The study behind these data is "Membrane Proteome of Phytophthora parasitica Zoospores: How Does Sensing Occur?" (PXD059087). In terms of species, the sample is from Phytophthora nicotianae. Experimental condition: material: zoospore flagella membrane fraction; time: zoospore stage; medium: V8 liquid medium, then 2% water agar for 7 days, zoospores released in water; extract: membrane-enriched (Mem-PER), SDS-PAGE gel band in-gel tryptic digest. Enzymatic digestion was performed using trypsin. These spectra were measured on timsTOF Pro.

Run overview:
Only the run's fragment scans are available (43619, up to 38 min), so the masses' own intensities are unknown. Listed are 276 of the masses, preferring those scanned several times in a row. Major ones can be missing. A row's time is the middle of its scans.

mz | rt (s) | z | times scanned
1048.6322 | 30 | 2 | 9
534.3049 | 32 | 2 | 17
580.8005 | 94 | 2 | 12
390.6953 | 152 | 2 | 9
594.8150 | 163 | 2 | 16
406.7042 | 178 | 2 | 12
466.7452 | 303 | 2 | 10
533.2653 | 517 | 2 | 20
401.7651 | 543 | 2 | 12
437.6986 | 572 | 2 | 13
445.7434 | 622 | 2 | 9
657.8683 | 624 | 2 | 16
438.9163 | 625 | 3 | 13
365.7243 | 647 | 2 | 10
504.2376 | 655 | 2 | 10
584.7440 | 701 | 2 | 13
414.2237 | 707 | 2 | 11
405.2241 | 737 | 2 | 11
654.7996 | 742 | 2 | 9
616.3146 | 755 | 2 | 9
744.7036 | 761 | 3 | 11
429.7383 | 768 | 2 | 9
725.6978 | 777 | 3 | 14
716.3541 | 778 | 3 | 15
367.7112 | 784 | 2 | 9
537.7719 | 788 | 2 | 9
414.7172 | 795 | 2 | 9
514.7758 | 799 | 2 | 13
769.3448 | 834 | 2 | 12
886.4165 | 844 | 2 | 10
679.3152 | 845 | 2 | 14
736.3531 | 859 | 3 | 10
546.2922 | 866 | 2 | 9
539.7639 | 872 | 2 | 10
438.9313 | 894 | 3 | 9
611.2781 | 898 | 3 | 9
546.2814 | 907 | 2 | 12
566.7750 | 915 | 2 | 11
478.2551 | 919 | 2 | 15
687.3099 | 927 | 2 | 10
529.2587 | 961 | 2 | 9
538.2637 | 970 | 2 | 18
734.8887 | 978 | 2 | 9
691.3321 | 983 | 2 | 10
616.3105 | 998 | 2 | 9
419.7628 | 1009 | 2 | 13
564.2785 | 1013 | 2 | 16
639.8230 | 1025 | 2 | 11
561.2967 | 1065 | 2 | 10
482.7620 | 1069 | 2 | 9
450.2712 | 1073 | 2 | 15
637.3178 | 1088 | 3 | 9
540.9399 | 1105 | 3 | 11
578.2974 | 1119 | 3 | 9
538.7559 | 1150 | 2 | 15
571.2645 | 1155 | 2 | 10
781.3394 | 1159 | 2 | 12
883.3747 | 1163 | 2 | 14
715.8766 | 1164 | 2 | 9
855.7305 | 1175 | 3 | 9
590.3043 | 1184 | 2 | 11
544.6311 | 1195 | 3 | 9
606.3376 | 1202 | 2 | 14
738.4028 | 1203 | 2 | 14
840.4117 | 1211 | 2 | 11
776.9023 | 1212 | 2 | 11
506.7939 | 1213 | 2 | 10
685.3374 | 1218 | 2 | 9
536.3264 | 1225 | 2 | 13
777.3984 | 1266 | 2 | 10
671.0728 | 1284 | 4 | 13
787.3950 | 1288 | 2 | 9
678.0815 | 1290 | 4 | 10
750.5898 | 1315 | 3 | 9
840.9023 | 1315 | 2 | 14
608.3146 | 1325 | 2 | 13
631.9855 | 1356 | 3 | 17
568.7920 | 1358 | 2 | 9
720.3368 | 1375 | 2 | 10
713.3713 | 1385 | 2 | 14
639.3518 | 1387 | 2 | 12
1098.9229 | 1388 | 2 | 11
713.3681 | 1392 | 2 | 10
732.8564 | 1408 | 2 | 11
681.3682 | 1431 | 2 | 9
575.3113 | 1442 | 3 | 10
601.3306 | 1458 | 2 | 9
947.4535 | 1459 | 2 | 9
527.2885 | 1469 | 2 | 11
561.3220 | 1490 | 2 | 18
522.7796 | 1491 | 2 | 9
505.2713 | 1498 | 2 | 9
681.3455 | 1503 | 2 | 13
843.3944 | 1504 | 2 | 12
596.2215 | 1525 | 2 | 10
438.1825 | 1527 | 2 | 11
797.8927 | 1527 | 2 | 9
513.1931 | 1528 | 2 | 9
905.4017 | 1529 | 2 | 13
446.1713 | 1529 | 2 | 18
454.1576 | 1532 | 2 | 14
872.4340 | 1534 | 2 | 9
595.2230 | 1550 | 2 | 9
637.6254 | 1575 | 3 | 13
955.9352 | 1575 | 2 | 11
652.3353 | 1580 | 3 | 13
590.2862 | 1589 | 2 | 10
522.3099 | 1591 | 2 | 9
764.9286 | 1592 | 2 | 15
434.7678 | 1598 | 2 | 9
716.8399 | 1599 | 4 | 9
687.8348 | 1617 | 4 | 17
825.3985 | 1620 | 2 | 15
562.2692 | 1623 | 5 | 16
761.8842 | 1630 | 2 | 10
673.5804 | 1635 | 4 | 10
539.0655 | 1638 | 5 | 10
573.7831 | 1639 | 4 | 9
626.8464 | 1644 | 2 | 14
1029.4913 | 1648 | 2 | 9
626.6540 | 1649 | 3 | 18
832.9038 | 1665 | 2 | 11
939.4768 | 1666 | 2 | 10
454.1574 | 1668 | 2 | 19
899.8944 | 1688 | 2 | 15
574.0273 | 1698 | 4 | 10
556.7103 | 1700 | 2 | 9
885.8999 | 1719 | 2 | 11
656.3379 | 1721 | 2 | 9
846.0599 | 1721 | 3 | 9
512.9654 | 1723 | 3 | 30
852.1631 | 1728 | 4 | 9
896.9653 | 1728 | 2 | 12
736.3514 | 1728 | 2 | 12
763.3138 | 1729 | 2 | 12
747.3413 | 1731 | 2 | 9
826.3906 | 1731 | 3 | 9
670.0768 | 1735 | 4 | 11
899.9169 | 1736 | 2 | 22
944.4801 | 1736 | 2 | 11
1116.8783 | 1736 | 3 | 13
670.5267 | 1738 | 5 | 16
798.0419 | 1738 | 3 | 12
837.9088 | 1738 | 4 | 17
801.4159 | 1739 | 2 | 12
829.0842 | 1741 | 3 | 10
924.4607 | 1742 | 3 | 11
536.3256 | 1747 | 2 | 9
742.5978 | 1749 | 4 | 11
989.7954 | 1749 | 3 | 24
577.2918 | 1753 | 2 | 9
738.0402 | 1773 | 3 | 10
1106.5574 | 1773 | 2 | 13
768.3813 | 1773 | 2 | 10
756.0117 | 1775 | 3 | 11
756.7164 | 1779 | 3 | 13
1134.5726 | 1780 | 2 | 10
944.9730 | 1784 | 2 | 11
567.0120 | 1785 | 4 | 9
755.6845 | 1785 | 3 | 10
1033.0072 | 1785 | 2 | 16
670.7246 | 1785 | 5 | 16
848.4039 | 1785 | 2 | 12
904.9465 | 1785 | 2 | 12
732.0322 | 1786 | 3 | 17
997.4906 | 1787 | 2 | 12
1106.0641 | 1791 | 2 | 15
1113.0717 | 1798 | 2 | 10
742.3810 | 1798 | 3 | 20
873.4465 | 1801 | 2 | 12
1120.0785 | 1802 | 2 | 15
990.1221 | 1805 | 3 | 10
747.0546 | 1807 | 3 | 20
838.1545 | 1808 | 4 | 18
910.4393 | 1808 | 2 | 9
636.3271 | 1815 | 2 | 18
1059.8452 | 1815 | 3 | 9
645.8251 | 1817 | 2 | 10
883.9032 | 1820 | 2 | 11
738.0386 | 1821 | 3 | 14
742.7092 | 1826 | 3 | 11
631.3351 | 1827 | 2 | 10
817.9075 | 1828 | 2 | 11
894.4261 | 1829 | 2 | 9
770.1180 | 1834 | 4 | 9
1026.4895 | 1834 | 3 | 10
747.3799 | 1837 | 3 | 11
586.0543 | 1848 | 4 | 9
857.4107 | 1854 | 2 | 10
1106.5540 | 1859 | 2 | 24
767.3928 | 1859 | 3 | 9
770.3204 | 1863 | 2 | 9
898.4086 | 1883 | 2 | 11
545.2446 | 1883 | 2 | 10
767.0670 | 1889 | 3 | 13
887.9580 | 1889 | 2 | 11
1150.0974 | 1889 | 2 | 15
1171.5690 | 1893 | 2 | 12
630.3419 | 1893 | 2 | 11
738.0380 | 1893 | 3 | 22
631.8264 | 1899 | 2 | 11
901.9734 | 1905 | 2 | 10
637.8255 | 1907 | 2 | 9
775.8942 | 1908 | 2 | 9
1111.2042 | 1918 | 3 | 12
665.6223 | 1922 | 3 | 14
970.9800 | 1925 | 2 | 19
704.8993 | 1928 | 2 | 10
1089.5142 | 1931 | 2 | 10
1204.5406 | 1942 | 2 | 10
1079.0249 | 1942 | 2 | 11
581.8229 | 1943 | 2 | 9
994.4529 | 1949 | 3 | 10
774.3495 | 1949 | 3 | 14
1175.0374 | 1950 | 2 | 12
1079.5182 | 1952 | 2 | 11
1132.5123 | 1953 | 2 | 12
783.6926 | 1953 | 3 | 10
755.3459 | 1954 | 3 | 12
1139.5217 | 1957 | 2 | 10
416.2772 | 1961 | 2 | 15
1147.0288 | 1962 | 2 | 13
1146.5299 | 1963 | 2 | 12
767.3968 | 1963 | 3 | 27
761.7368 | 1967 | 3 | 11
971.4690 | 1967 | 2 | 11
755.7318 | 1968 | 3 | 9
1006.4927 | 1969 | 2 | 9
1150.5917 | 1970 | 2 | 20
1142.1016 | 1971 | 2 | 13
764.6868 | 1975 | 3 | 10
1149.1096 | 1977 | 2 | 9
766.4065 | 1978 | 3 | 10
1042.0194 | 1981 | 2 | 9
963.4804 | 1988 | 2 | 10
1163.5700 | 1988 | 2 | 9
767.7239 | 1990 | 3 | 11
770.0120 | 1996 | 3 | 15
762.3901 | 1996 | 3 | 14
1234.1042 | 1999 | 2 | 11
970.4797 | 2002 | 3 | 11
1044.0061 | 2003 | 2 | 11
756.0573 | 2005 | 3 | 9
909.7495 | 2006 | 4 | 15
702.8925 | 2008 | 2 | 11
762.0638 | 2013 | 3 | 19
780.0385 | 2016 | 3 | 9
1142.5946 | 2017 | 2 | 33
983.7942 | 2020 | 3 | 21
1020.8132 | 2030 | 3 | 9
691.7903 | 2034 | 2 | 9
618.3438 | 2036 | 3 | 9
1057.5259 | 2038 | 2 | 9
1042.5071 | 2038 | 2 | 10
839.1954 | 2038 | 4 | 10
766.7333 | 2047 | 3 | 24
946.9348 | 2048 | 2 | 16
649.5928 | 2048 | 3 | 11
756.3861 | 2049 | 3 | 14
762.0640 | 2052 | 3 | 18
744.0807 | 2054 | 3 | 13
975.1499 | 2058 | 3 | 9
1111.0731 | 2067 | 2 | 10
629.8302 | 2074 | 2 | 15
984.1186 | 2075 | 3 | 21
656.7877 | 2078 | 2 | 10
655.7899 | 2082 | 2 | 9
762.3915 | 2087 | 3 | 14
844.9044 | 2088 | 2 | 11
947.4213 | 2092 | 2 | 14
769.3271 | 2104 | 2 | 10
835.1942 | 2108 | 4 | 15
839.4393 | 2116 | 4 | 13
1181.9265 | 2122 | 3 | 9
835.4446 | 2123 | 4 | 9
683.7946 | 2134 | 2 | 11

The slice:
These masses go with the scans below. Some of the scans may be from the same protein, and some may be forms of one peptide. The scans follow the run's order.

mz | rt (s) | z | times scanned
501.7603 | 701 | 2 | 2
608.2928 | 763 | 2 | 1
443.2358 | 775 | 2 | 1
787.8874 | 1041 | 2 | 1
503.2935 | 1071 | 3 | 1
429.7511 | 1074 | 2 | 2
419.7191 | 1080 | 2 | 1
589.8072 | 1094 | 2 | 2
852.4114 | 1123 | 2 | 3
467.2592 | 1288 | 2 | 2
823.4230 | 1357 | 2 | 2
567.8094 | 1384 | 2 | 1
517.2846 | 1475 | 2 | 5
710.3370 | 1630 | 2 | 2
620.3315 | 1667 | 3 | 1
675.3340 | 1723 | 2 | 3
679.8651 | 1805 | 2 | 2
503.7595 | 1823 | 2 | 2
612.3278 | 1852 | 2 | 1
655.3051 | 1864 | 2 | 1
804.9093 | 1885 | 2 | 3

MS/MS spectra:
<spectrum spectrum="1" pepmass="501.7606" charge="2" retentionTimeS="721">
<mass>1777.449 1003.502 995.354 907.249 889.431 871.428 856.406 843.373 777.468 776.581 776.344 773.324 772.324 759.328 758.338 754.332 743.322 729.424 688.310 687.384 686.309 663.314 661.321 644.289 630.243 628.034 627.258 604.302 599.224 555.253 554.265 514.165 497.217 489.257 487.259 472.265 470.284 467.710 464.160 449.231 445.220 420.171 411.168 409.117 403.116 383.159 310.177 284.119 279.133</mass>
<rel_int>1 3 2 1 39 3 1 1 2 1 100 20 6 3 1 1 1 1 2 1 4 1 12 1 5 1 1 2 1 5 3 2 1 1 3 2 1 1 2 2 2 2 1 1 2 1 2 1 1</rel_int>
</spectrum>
Peptide candidates: {"ILDGDDQVK": 0.99}
From: Succinate--CoA ligase [ADP-forming] subunit beta, mitochondrial (L914_20686, W2HVT8)
What each peak is: 445.220 (y(8)^2+); 604.302 (y(5)); 644.289 (y(6)-NH3); 661.321 (y(6)); 758.338 (y(7)-H2O); 759.328 (y(7)-NH3); 776.344 (y(7)); 856.406 (b(8)); 871.428 (y(8)-H2O); 889.431 (y(8))

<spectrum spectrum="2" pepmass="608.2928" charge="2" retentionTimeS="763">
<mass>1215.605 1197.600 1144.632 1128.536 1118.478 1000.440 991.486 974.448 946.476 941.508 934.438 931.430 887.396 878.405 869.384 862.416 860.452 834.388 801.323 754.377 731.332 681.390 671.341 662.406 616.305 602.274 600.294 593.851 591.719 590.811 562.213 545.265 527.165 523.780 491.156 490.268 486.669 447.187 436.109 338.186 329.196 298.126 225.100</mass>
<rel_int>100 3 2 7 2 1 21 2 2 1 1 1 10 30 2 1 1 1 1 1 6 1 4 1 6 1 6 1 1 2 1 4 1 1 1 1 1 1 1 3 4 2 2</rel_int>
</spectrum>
Peptide candidates: {"SHIFDATDPGR": 0.99}
From: Exocyst complex component 8 (AM587_10014221, A0A0W8DPE6)
What each peak is: 225.100 (b(2)); 329.196 (y(3)); 338.186 (b(3)); 545.265 (y(5)); 616.305 (y(6)); 731.332 (y(7)); 869.384 (b(8)-H2O); 878.405 (y(8)); 887.396 (b(8)); 974.448 (y(9)-NH3); 991.486 (y(9)); 1128.536 (y(10))

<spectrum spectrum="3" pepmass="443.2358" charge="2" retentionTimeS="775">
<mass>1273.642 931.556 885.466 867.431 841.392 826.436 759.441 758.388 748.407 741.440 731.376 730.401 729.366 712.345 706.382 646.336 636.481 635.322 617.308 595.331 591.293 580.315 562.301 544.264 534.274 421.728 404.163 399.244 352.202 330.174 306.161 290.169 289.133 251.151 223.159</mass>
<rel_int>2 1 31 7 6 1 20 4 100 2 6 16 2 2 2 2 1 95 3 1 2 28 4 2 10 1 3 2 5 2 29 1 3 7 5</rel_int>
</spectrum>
Peptide candidates: {"HLTLDMR": 0.99}
From: Large ribosomal subunit protein uL6 alpha-beta domain-containing protein (L914_13817, W2KPB4)
What each peak is: 223.159 (a(2)); 251.151 (b(2)); 289.133 (y(2)-NH3); 306.161 (y(2)); 352.202 (b(3)); 404.163 (y(3)-NH3); 534.274 (y(4)); 562.301 (b(5)-H2O); 580.315 (b(5)); 617.308 (y(5)-H2O); 635.322 (y(5)); 730.401 (y(6)-H2O); 731.376 (y(6)-NH3); 748.407 (y(6)); 885.466 (p)

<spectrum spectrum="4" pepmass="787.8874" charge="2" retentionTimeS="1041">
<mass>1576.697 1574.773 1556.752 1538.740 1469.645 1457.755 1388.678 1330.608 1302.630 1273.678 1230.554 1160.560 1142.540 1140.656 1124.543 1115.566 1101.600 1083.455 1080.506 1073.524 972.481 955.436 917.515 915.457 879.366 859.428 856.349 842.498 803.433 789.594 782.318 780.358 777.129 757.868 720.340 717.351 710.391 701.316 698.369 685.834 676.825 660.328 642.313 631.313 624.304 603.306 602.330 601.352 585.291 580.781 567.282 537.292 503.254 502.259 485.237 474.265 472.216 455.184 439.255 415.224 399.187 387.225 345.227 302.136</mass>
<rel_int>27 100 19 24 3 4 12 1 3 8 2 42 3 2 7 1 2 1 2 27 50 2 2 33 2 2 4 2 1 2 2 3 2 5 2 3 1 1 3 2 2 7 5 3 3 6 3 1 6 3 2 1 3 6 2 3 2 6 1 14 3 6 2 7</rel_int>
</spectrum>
Peptide candidates: {"SVDISTGPTDEQVAR": 0.99}
From: Succinate--CoA ligase [ADP-forming] subunit beta, mitochondrial (L914_20686, W2HVT8)
What each peak is: 302.136 (b(3)); 345.227 (y(3)); 387.225 (a(4)); 415.224 (b(4)); 502.259 (b(5)); 580.781 (y(11)^2+); 585.291 (b(6)-H2O); 602.330 (y(5)); 603.306 (b(6)); 642.313 (b(7)-H2O); 660.328 (b(7)); 685.834 (y(13)-H2O^2+); 717.351 (y(6)); 915.457 (y(8)); 955.436 (b(10)-H2O); 972.481 (y(9)); 1073.524 (y(10)); 1142.540 (y(11)-H2O); 1160.560 (y(11)); 1230.554 (b(12)); 1388.678 (y(13)); 1574.773 (p)

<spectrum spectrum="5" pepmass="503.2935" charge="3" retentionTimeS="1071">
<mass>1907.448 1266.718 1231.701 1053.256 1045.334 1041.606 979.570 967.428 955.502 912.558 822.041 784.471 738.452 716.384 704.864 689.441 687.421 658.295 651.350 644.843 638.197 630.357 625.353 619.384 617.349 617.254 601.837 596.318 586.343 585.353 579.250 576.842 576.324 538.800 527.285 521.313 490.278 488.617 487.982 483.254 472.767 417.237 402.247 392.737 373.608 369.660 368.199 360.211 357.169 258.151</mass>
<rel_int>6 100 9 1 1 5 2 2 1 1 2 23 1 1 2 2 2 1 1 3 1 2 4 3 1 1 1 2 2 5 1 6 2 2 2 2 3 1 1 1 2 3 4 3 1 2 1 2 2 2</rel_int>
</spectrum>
Peptide candidates: {"AGIPQEKPALTINR": 0.90}
From: 3-ketoacyl-CoA thiolase (L914_17168, W2I602)
What each peak is: 392.737 (y(7)^2+); 402.247 (y(3)); 483.254 (internal PQEK); 521.313 (y(9)^2+); 576.324 (y(10)-H2O^2+); 601.837 (b(12)-NH3^2+); 625.353 (y(11)-NH3^2+); 651.350 (internal PQEKPA); 687.421 (y(6)); 784.471 (y(7)); 912.558 (y(8)); 1041.606 (y(9)); 1266.718 (y(11))

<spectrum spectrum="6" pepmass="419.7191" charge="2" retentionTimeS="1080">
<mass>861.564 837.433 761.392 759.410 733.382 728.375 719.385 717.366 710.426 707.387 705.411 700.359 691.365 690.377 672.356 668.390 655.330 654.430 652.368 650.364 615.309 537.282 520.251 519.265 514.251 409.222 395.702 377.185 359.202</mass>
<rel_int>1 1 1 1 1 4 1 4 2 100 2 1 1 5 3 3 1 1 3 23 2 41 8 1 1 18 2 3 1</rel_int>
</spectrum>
Peptide candidates: {"MGLQSFR": 0.99}
From: Beta-glucosidase 26 (AM587_10010613, A0A0W8DZU4)
What each peak is: 409.222 (y(3)); 519.265 (y(4)-H2O); 520.251 (y(4)-NH3); 537.282 (y(4)); 650.364 (y(5)); 707.387 (y(6))

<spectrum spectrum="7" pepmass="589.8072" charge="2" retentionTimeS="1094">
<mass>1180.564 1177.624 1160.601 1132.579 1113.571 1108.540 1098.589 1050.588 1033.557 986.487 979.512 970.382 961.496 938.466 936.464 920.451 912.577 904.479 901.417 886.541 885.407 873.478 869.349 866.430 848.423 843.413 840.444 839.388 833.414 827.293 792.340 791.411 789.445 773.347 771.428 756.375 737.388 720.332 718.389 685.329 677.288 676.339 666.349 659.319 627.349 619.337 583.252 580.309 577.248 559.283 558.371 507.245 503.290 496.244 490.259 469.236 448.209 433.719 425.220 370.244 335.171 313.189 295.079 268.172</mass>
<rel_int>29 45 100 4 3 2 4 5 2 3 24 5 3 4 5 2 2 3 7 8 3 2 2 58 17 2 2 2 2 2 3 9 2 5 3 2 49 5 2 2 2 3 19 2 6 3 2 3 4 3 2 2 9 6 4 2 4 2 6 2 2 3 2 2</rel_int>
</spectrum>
Peptide candidates: {"QAIEAYDQLK": 0.99}
From: MalT-like TPR region domain-containing protein (L917_20453, W2K2Y7)
What each peak is: 313.189 (b(3)); 370.244 (y(3)-H2O); 433.719 (y(7)^2+); 490.259 (y(8)^2+); 496.244 (b(5)-NH3); 503.290 (y(4)); 666.349 (y(5)); 676.339 (b(6)); 737.388 (y(6)); 773.347 (b(7)-H2O); 848.423 (y(7)-H2O); 866.430 (y(7)); 901.417 (b(8)-H2O); 961.496 (y(8)-H2O); 979.512 (y(8))

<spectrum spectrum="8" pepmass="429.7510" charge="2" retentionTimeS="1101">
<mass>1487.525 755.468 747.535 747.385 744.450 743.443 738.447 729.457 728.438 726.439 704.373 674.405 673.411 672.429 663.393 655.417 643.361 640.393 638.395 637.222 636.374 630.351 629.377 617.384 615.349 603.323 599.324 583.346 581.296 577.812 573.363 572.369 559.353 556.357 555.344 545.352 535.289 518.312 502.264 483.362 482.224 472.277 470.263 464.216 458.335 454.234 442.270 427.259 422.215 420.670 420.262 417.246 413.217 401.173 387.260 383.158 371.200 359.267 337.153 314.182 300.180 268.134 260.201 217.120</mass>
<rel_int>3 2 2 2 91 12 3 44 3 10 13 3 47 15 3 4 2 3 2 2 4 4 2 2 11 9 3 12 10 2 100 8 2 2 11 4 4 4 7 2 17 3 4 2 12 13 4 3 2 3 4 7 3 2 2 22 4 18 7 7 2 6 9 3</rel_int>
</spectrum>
Peptide candidates: {"EGVDVVIK": 0.99}
From: Succinate--CoA ligase [ADP-forming] subunit beta, mitochondrial (L914_20686, W2HVT8)
What each peak is: 260.201 (y(2)); 268.134 (b(3)-H2O); 359.267 (y(3)); 383.158 (b(4)-H2O); 401.173 (b(4)); 427.259 (internal DVVI); 458.335 (y(4)); 482.224 (b(5)-H2O); 555.344 (y(5)-H2O); 573.363 (y(5)); 581.296 (b(6)-H2O); 672.429 (y(6)); 729.457 (y(7))

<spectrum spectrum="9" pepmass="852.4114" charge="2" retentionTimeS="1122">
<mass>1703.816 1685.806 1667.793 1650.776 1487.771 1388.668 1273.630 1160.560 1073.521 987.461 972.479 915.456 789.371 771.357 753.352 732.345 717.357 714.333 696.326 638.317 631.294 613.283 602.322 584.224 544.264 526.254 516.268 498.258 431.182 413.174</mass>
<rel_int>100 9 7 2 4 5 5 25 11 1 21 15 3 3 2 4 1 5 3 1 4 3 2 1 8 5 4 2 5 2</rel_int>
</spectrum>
Against scan 4, the neutral mass is about 129.05 Da heavier. Recurring here: scan 4's y(5), y(6), y(8), y(9), y(10), y(11) and y(13). Shifted by that mass: that scan's b(3) to 431.182 (b(4) here), b(4) to 544.264 (b(5) here), b(5) to 631.294 (b(6) here), b(6) to 732.345 (b(7) here), b(7) to 789.371 (b(8) here).
Peptide candidates: {"ESVDISTGPTDEQVAR": 0.99}
From: Succinate--CoA ligase [ADP-forming] subunit beta, mitochondrial (L914_20686, W2HVT8)
What each peak is: 413.174 (b(4)-H2O); 431.182 (b(4)); 516.268 (a(5)); 526.254 (b(5)-H2O); 544.264 (b(5)); 602.322 (y(5)); 613.283 (b(6)-H2O); 631.294 (b(6)); 714.333 (b(7)-H2O); 717.357 (y(6)); 732.345 (b(7)); 771.357 (b(8)-H2O); 789.371 (b(8)); 915.456 (y(8)); 972.479 (y(9)); 987.461 (b(10)); 1073.521 (y(10)); 1160.560 (y(11)); 1273.630 (y(12)); 1388.668 (y(13)); 1703.816 (p)

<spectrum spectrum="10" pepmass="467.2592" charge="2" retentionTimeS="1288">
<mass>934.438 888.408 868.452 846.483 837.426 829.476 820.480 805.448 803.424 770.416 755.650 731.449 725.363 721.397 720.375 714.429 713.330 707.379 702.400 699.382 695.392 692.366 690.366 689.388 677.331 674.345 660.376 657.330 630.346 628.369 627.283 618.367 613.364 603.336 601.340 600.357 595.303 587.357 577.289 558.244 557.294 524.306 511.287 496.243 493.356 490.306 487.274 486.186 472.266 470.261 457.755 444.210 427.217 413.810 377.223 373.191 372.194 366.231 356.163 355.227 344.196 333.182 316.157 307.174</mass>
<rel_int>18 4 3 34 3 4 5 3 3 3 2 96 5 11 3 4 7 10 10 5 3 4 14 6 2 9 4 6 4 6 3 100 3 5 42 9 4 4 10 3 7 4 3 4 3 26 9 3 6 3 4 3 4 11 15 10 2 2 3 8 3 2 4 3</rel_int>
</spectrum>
Peptide candidates: {"SDIQLMVK": 0.99}
From: Beta-glucosidase 26 (AM587_10010613, A0A0W8DZU4)
What each peak is: 366.231 (y(6)^2+); 373.191 (internal QLM); 377.223 (y(3)); 444.210 (b(4)); 470.261 (internal DIQL); 490.306 (y(4)); 557.294 (b(5)); 601.340 (y(5)-NH3); 618.367 (y(5)); 714.429 (y(6)-NH3); 731.449 (y(6)); 846.483 (y(7))

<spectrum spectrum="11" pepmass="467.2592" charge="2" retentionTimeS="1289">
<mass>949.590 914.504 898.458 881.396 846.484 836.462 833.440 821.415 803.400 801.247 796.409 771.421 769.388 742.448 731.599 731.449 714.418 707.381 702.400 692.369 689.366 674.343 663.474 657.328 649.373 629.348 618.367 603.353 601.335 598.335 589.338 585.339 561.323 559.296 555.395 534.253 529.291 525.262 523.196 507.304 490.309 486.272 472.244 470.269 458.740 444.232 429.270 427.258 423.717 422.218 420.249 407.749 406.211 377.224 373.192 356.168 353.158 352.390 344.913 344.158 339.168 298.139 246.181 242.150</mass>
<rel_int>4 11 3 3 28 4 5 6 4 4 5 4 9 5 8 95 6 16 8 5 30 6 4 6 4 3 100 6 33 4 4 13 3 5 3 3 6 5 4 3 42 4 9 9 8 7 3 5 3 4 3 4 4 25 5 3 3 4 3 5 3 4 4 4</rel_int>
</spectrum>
Same precursor as scan 10 and at about the same time. The peaks in common include that scan's y(3), y(4), y(5), y(6) and y(7).
Peptide candidates: {"SDIQLMVK": 0.99}
From: Beta-glucosidase 26 (AM587_10010613, A0A0W8DZU4)
What each peak is: 242.150 (internal IQ); 246.181 (y(2)); 298.139 (b(3)-H2O); 373.192 (internal QLM); 377.224 (y(3)); 458.740 (p-NH3^2+); 490.309 (y(4)); 601.335 (y(5)-NH3); 618.367 (y(5)); 714.418 (y(6)-NH3); 731.449 (y(6)); 769.388 (b(7)-H2O); 846.484 (y(7))

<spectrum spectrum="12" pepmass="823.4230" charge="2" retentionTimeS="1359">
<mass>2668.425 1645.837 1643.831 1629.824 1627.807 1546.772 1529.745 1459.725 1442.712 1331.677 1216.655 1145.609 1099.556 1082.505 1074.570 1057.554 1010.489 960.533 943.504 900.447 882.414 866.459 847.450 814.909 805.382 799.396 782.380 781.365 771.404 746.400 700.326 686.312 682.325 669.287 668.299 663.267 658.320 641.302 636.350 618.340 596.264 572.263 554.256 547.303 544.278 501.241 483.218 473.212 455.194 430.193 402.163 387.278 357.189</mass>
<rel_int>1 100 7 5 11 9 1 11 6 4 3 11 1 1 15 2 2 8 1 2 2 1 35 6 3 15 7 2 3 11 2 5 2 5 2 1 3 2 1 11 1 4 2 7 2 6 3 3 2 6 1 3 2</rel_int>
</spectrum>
Peptide candidates: {"VSQDAANITQAC(cam)LVR": 0.99}
From: Large ribosomal subunit protein uL6 alpha-beta domain-containing protein (L914_13817, W2KPB4)
What each peak is: 387.278 (y(3)); 402.163 (internal SQDA); 430.193 (b(4)); 483.218 (b(5)-H2O); 544.278 (a(6)); 547.303 (y(4)); 554.256 (b(6)-H2O); 572.263 (b(6)); 618.340 (y(5)); 658.320 (a(7)); 668.299 (b(7)-H2O); 669.287 (b(7)-NH3); 686.312 (b(7)); 746.400 (y(6)); 771.404 (a(8)); 782.380 (b(8)-NH3); 799.396 (b(8)); 814.909 (p-NH3^2+); 847.450 (y(7)); 900.447 (b(9)); 943.504 (y(8)-NH3); 960.533 (y(8)); 1010.489 (b(10)-H2O); 1057.554 (y(9)-NH3); 1074.570 (y(9)); 1082.505 (b(11)-NH3); 1099.556 (b(11)); 1145.609 (y(10)); 1216.655 (y(11)); 1331.677 (y(12)); 1442.712 (y(13)-NH3); 1459.725 (y(13)); 1529.745 (y(14)-NH3); 1546.772 (y(14)); 1645.837 (p)

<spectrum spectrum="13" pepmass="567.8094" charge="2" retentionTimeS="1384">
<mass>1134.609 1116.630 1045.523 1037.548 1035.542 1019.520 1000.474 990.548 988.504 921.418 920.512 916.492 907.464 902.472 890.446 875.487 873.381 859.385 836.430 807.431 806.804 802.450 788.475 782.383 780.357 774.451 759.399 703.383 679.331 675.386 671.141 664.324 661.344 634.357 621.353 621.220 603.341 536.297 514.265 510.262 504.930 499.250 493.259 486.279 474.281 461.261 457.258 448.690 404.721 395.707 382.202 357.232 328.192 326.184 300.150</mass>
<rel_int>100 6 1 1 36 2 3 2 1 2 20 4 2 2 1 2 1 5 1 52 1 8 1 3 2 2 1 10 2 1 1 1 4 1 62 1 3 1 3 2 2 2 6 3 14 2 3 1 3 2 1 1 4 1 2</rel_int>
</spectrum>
Peptide candidates: {"VDLWFGNRK": 0.99}
From: Large ribosomal subunit protein uL6 alpha-beta domain-containing protein (L914_13817, W2KPB4)
What each peak is: 328.192 (b(3)); 395.707 (y(6)-NH3^2+); 457.258 (y(4)-NH3); 474.281 (y(4)); 514.265 (b(4)); 621.353 (y(5)); 661.344 (b(5)); 807.431 (y(6)); 920.512 (y(7)); 988.504 (b(8)); 1035.542 (y(8)); 1134.609 (p)

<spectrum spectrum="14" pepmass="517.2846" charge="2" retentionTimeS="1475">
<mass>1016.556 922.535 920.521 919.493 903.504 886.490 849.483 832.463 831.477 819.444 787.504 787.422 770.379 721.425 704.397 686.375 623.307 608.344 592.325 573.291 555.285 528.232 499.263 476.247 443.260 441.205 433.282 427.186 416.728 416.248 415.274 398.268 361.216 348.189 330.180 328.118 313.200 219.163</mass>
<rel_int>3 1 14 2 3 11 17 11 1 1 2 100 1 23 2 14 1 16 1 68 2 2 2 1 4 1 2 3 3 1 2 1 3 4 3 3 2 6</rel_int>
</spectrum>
Peptide candidates: {"FVTIPDDVK": 0.99}
From: Large ribosomal subunit protein uL6 alpha-beta domain-containing protein (L914_13817, W2KPB4)
What each peak is: 330.180 (b(3)-H2O); 348.189 (b(3)); 427.186 (internal PDDV); 555.285 (y(5)-H2O); 573.291 (y(5)); 686.375 (y(6)); 770.379 (b(7)-H2O); 787.422 (y(7)); 886.490 (y(8))
Looks chimeric with: LAQIFQVSK (2+), giving 608.344 (y(5)); 721.425 (y(6)); 849.483 (y(7)); 920.521 (y(8))

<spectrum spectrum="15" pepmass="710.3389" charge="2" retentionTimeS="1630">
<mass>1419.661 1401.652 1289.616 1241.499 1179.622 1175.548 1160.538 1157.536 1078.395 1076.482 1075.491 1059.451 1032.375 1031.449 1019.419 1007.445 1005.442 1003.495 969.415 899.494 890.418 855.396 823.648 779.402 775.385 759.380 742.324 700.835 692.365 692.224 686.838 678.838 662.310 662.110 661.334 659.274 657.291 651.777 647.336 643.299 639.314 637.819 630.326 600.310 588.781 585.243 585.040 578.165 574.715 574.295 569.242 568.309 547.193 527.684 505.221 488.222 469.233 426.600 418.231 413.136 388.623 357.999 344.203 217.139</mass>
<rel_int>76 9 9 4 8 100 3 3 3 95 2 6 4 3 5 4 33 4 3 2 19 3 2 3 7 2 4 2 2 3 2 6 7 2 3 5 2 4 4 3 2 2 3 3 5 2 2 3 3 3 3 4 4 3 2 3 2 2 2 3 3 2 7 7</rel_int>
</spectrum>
Peptide candidates: {"MIVADDLEDAAEK": 0.99}
From: Succinate--CoA ligase [ADP-forming] subunit beta, mitochondrial (L914_20686, W2HVT8)
What each peak is: 217.139 (a(2)); 344.203 (b(3)); 418.231 (y(4)); 662.310 (y(6)); 775.385 (y(7)); 890.418 (y(8)); 1005.442 (y(9)); 1059.451 (y(10)-NH3); 1076.482 (y(10)); 1157.536 (y(11)-H2O); 1175.548 (y(11))

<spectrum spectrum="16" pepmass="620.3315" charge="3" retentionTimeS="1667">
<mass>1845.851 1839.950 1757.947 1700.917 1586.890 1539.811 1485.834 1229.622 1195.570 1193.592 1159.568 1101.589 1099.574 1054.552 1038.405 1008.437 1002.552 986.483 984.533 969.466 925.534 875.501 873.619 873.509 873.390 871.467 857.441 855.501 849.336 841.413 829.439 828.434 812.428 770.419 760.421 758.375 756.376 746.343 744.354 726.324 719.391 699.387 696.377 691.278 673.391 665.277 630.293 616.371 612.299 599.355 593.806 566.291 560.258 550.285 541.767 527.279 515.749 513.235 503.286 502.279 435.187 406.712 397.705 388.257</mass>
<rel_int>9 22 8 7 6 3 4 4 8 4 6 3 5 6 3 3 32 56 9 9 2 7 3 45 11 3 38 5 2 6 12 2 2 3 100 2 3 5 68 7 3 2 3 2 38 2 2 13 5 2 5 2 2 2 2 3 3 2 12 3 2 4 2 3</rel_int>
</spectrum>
Peptide candidates: {"TGDVKDQIELSGIDLQK": 0.99}
From: Large ribosomal subunit protein uL6 alpha-beta domain-containing protein (L914_13817, W2KPB4)
What each peak is: 388.257 (y(3)); 503.286 (y(4)); 550.285 (b(10)^2+); 593.806 (b(11)^2+); 616.371 (y(5)); 673.391 (y(6)); 744.354 (b(7)); 760.421 (y(7)); 855.501 (y(8)-H2O); 857.441 (b(8)); 873.509 (y(8)); 969.466 (b(9)-NH3); 984.533 (y(9)-H2O); 986.483 (b(9)); 1002.552 (y(9)); 1099.574 (b(10)); 1700.917 (y(15)); 1757.947 (y(16))

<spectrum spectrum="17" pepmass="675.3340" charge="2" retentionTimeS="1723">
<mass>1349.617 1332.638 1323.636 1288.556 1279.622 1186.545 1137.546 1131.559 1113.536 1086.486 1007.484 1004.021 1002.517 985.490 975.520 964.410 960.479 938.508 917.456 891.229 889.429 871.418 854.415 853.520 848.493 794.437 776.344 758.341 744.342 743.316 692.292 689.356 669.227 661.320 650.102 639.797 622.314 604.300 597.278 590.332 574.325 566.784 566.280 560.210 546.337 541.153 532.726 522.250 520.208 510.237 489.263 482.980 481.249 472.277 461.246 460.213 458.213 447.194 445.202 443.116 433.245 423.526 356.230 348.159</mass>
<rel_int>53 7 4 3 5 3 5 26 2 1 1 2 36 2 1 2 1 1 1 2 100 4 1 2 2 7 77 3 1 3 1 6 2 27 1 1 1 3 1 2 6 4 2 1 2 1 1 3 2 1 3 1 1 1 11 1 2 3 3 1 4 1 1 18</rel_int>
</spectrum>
Relative to scan 1, this peptide measures about 347.15 Da heavier. The peaks in common include that scan's y(5), y(6), y(7) and y(8).
Peptide candidates: {"AFEILDGDDQVK": 0.99}
From: Succinate--CoA ligase [ADP-forming] subunit beta, mitochondrial (L914_20686, W2HVT8)
What each peak is: 348.159 (b(3)); 356.230 (y(3)-H2O); 433.245 (a(4)); 461.246 (b(4)); 489.263 (y(4)); 566.280 (y(10)^2+); 574.325 (b(5)); 604.300 (y(5)); 661.320 (y(6)); 689.356 (b(6)); 758.341 (y(7)-H2O); 776.344 (y(7)); 871.418 (y(8)-H2O); 889.429 (y(8)); 985.490 (y(9)-NH3); 1002.517 (y(9)); 1086.486 (b(10)-H2O); 1113.536 (y(10)-H2O); 1131.559 (y(10)); 1186.545 (b(11)-NH3)

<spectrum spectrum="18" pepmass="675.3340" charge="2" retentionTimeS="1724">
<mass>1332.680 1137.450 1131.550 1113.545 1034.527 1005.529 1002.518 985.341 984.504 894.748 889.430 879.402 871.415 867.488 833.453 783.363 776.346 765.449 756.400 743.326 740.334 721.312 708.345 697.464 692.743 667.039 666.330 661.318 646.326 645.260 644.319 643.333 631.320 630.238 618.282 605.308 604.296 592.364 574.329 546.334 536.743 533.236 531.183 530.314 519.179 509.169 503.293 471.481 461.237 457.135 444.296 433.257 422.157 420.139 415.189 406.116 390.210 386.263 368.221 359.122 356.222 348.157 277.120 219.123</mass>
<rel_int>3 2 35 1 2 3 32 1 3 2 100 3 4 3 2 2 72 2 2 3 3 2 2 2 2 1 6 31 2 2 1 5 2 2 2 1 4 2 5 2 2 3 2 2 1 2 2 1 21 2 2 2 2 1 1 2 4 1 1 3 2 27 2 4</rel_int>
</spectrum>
The same precursor as scan 17 and at about the same time. Shared peaks include that scan's b(4), b(5), y(5), y(6), y(7), y(8), y(9) and y(10).
Peptide candidates: {"AFEILDGDDQVK": 0.99}
From: Succinate--CoA ligase [ADP-forming] subunit beta, mitochondrial (L914_20686, W2HVT8)
What each peak is: 277.120 (internal FE); 348.157 (b(3)); 356.222 (internal EIL); 359.122 (internal DDQ); 461.237 (b(4)); 546.334 (a(5)); 574.329 (b(5)); 604.296 (y(5)); 661.318 (y(6)); 666.330 (p-H2O^2+); 776.346 (y(7)); 871.415 (y(8)-H2O); 889.430 (y(8)); 984.504 (y(9)-H2O); 1002.518 (y(9)); 1113.545 (y(10)-H2O); 1131.550 (y(10))

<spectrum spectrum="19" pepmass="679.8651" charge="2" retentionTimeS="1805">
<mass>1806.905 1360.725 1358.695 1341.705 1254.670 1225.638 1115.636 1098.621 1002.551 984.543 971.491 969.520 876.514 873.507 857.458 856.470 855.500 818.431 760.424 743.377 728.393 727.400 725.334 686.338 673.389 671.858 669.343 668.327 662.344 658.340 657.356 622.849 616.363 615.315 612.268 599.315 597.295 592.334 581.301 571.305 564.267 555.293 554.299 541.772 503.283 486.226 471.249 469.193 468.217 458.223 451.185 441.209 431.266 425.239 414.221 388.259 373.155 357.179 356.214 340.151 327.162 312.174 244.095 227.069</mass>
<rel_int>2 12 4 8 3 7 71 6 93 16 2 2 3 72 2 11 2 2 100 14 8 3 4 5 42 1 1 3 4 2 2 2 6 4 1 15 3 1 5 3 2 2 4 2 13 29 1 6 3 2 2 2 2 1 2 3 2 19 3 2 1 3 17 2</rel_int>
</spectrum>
Relative to scan 16, this peptide measures about 500.26 Da lighter. Recurring here: that scan's y(3), y(4), y(5), y(6), y(7), y(8) and y(9). Moved by the same mass: scan 16's b(7) to 244.095 (b(2) here), b(8) to 357.179 (b(3) here), b(9) to 486.226 (b(4) here), b(10) to 599.315 (b(5) here).
Peptide candidates: {"DQIELSGIDLQK": 0.99}
From: Large ribosomal subunit protein uL6 alpha-beta domain-containing protein (L914_13817, W2KPB4)
What each peak is: 227.069 (b(2)-NH3); 244.095 (b(2)); 340.151 (b(3)-NH3); 357.179 (b(3)); 388.259 (y(3)); 458.223 (a(4)); 468.217 (b(4)-H2O); 469.193 (b(4)-NH3); 486.226 (b(4)); 503.283 (y(4)); 581.301 (b(5)-H2O); 599.315 (b(5)); 616.363 (y(5)); 658.340 (a(6)); 668.327 (b(6)-H2O); 673.389 (y(6)); 686.338 (b(6)); 760.424 (y(7)); 855.500 (y(8)-H2O); 856.470 (y(8)-NH3); 873.507 (y(8)); 984.543 (y(9)-H2O); 1002.551 (y(9)); 1098.621 (y(10)-NH3); 1115.636 (y(10))

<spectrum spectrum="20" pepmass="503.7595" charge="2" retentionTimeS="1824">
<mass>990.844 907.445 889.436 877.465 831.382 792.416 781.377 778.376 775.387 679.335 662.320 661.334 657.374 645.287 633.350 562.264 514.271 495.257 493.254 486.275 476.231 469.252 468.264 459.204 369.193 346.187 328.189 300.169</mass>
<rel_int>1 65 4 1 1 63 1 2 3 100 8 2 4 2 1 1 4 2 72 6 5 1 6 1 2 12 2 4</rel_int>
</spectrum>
Relative to scan 13, this peptide measures about 128.10 Da lighter. The peaks in common include scan 13's b(3), b(4) and b(5). Shifted by that mass: scan 13's y(4) to 346.187 (y(3) here), y(5) to 493.254 (y(4) here), y(6) to 679.335 (y(5) here), y(7) to 792.416 (y(6) here), y(8) to 907.445 (y(7) here).
Peptide candidates: {"VDLWFGNR": 0.99}
From: Large ribosomal subunit protein uL6 alpha-beta domain-containing protein (L914_13817, W2KPB4)
What each peak is: 328.189 (b(3)); 346.187 (y(3)); 476.231 (y(4)-NH3); 486.275 (a(4)); 493.254 (y(4)); 495.257 (p-NH3^2+); 514.271 (b(4)); 661.334 (b(5)); 662.320 (y(5)-NH3); 679.335 (y(5)); 775.387 (y(6)-NH3); 792.416 (y(6)); 889.436 (y(7)-H2O); 907.445 (y(7))

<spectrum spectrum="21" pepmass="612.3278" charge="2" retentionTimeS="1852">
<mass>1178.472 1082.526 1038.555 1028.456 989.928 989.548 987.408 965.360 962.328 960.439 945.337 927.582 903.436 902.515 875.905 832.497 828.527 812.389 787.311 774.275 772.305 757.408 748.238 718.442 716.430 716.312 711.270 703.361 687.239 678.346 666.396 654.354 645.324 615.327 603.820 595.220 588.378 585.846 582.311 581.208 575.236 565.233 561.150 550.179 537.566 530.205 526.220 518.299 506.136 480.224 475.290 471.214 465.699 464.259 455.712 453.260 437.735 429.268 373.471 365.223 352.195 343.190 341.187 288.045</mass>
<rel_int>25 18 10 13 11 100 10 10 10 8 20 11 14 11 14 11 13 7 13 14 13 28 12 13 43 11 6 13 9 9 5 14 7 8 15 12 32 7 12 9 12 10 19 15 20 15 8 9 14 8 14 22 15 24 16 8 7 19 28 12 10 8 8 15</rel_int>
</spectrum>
Peptide candidates: {"SFSWQIQISK": 0.90}
From: Exocyst complex component 8 (AM587_10014221, A0A0W8DPE6)
What each peak is: 475.290 (y(4)); 588.378 (y(5)); 603.820 (p-NH3^2+); 716.430 (y(6)); 902.515 (y(7)); 989.548 (y(8))

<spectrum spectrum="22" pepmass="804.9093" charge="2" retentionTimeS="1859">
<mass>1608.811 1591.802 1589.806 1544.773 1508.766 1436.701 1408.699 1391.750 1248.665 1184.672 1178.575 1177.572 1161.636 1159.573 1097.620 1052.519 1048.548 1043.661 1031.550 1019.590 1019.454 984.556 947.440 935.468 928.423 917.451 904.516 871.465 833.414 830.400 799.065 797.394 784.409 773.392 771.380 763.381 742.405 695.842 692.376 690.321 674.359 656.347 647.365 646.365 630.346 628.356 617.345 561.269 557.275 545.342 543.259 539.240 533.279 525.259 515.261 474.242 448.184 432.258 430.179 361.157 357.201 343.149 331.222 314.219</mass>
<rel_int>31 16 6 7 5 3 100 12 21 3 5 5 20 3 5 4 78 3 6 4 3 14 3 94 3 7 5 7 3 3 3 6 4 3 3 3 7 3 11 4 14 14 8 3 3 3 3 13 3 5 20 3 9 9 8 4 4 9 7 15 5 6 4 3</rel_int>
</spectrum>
Peptide candidates: {"TVC(cam)SLIENM(ox)ITGVR": 0.99}
From: Large ribosomal subunit protein uL6 alpha-beta domain-containing protein (L914_13817, W2KPB4)
What each peak is: 343.149 (b(3)-H2O); 361.157 (b(3)); 430.179 (b(4)-H2O); 432.258 (y(4)); 448.184 (b(4)); 474.242 (internal C(cam)SLI); 533.279 (a(5)); 543.259 (b(5)-H2O); 545.342 (y(5)); 561.269 (b(5)); 646.365 (a(6)); 656.347 (b(6)-H2O); 674.359 (b(6)); 692.376 (y(6)); 695.842 (y(12)-H2O^2+); 871.465 (y(8)-CH4SO); 917.451 (b(8)); 935.468 (y(8)); 984.556 (y(9)-CH4SO); 1048.548 (y(9)); 1161.636 (y(10)); 1177.572 (b(10)); 1178.575 (b(10) M+1); 1184.672 (y(11)-CH4SO); 1248.665 (y(11)); 1408.699 (y(12)); 1608.811 (p)

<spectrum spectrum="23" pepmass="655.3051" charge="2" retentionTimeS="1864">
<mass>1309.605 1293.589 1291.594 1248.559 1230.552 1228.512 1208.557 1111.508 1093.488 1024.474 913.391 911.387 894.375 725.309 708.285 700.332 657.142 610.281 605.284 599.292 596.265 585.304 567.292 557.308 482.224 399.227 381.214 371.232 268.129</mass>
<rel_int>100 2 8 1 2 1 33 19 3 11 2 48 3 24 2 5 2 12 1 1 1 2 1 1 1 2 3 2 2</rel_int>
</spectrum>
Peptide candidates: {"TPSIWDQFC(cam)R": 0.99}
From: Beta-glucosidase 26 (AM587_10010613, A0A0W8DZU4)
What each peak is: 268.129 (b(3)-H2O); 371.232 (a(4)); 381.214 (b(4)-H2O); 399.227 (b(4)); 482.224 (y(3)); 557.308 (a(5)); 567.292 (b(5)-H2O); 585.304 (b(5)); 596.265 (y(9)-NH3^2+); 610.281 (y(4)); 700.332 (b(6)); 708.285 (y(5)-NH3); 725.309 (y(5)); 911.387 (y(6)); 1024.474 (y(7)); 1093.488 (y(8)-H2O); 1111.508 (y(8)); 1208.557 (y(9)); 1309.605 (p)

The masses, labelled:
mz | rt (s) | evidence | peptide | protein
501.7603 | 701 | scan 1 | ILDGDDQVK | Succinate--CoA ligase [ADP-forming] subunit beta, mitochondrial (W2HVT8)
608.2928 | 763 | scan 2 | SHIFDATDPGR | Exocyst complex component 8 (A0A0W8DPE6)
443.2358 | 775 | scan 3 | HLTLDMR | Large ribosomal subunit protein uL6 alpha-beta domain-containing protein (W2KPB4)
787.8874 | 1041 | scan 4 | SVDISTGPTDEQVAR | Succinate--CoA ligase [ADP-forming] subunit beta, mitochondrial (W2HVT8)
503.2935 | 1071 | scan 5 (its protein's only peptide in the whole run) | AGIPQEKPALTINR | 3-ketoacyl-CoA thiolase (W2I602) (rests on one peptide)
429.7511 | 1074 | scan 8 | EGVDVVIK | Succinate--CoA ligase [ADP-forming] subunit beta, mitochondrial (W2HVT8)
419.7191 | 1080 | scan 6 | MGLQSFR | Beta-glucosidase 26 (A0A0W8DZU4)
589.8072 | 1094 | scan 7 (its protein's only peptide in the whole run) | QAIEAYDQLK | MalT-like TPR region domain-containing protein (W2K2Y7) (rests on one peptide)
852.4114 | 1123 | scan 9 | ESVDISTGPTDEQVAR | Succinate--CoA ligase [ADP-forming] subunit beta, mitochondrial (W2HVT8)
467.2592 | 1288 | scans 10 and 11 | SDIQLMVK | Beta-glucosidase 26 (A0A0W8DZU4)
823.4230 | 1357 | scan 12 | VSQDAANITQAC(cam)LVR | Large ribosomal subunit protein uL6 alpha-beta domain-containing protein (W2KPB4)
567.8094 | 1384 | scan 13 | VDLWFGNRK | Large ribosomal subunit protein uL6 alpha-beta domain-containing protein (W2KPB4)
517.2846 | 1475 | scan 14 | FVTIPDDVK | Large ribosomal subunit protein uL6 alpha-beta domain-containing protein (W2KPB4)
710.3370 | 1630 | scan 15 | MIVADDLEDAAEK | Succinate--CoA ligase [ADP-forming] subunit beta, mitochondrial (W2HVT8)
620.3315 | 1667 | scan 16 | TGDVKDQIELSGIDLQK | Large ribosomal subunit protein uL6 alpha-beta domain-containing protein (W2KPB4)
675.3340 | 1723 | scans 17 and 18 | AFEILDGDDQVK | Succinate--CoA ligase [ADP-forming] subunit beta, mitochondrial (W2HVT8)
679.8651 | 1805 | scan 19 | DQIELSGIDLQK | Large ribosomal subunit protein uL6 alpha-beta domain-containing protein (W2KPB4)
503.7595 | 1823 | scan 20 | VDLWFGNR | Large ribosomal subunit protein uL6 alpha-beta domain-containing protein (W2KPB4)
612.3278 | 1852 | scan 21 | SFSWQIQISK | Exocyst complex component 8 (A0A0W8DPE6)
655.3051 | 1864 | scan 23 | TPSIWDQFC(cam)R | Beta-glucosidase 26 (A0A0W8DZU4)
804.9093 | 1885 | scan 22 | TVC(cam)SLIENM(ox)ITGVR | Large ribosomal subunit protein uL6 alpha-beta domain-containing protein (W2KPB4)

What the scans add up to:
- Scans 1, 4, 8, 9, 15, 17 and 18: 6 peptides of Succinate--CoA ligase [ADP-forming] subunit beta, mitochondrial (L914_20686, W2HVT8). These scans cover residues 67-74, 182-197, 336-347 and 403-415 of its 437 residues.
- Scans 2 and 21: 2 peptides of Exocyst complex component 8 (AM587_10014221, A0A0W8DPE6). These scans cover residues 164-173 and 214-224 of its 958 residues.
- Scans 3, 12, 13, 14, 16, 19, 20 and 22: 8 peptides of Large ribosomal subunit protein uL6 alpha-beta domain-containing protein (L914_13817, W2KPB4). These scans cover residues 10-18, 41-47, 56-64, 71-84 and 134-165 of its 189 residues.
- Scans 6, 10, 11 and 23: 3 peptides of Beta-glucosidase 26 (AM587_10010613, A0A0W8DZU4). These scans cover residues 55-64 and 84-98 of its 582 residues.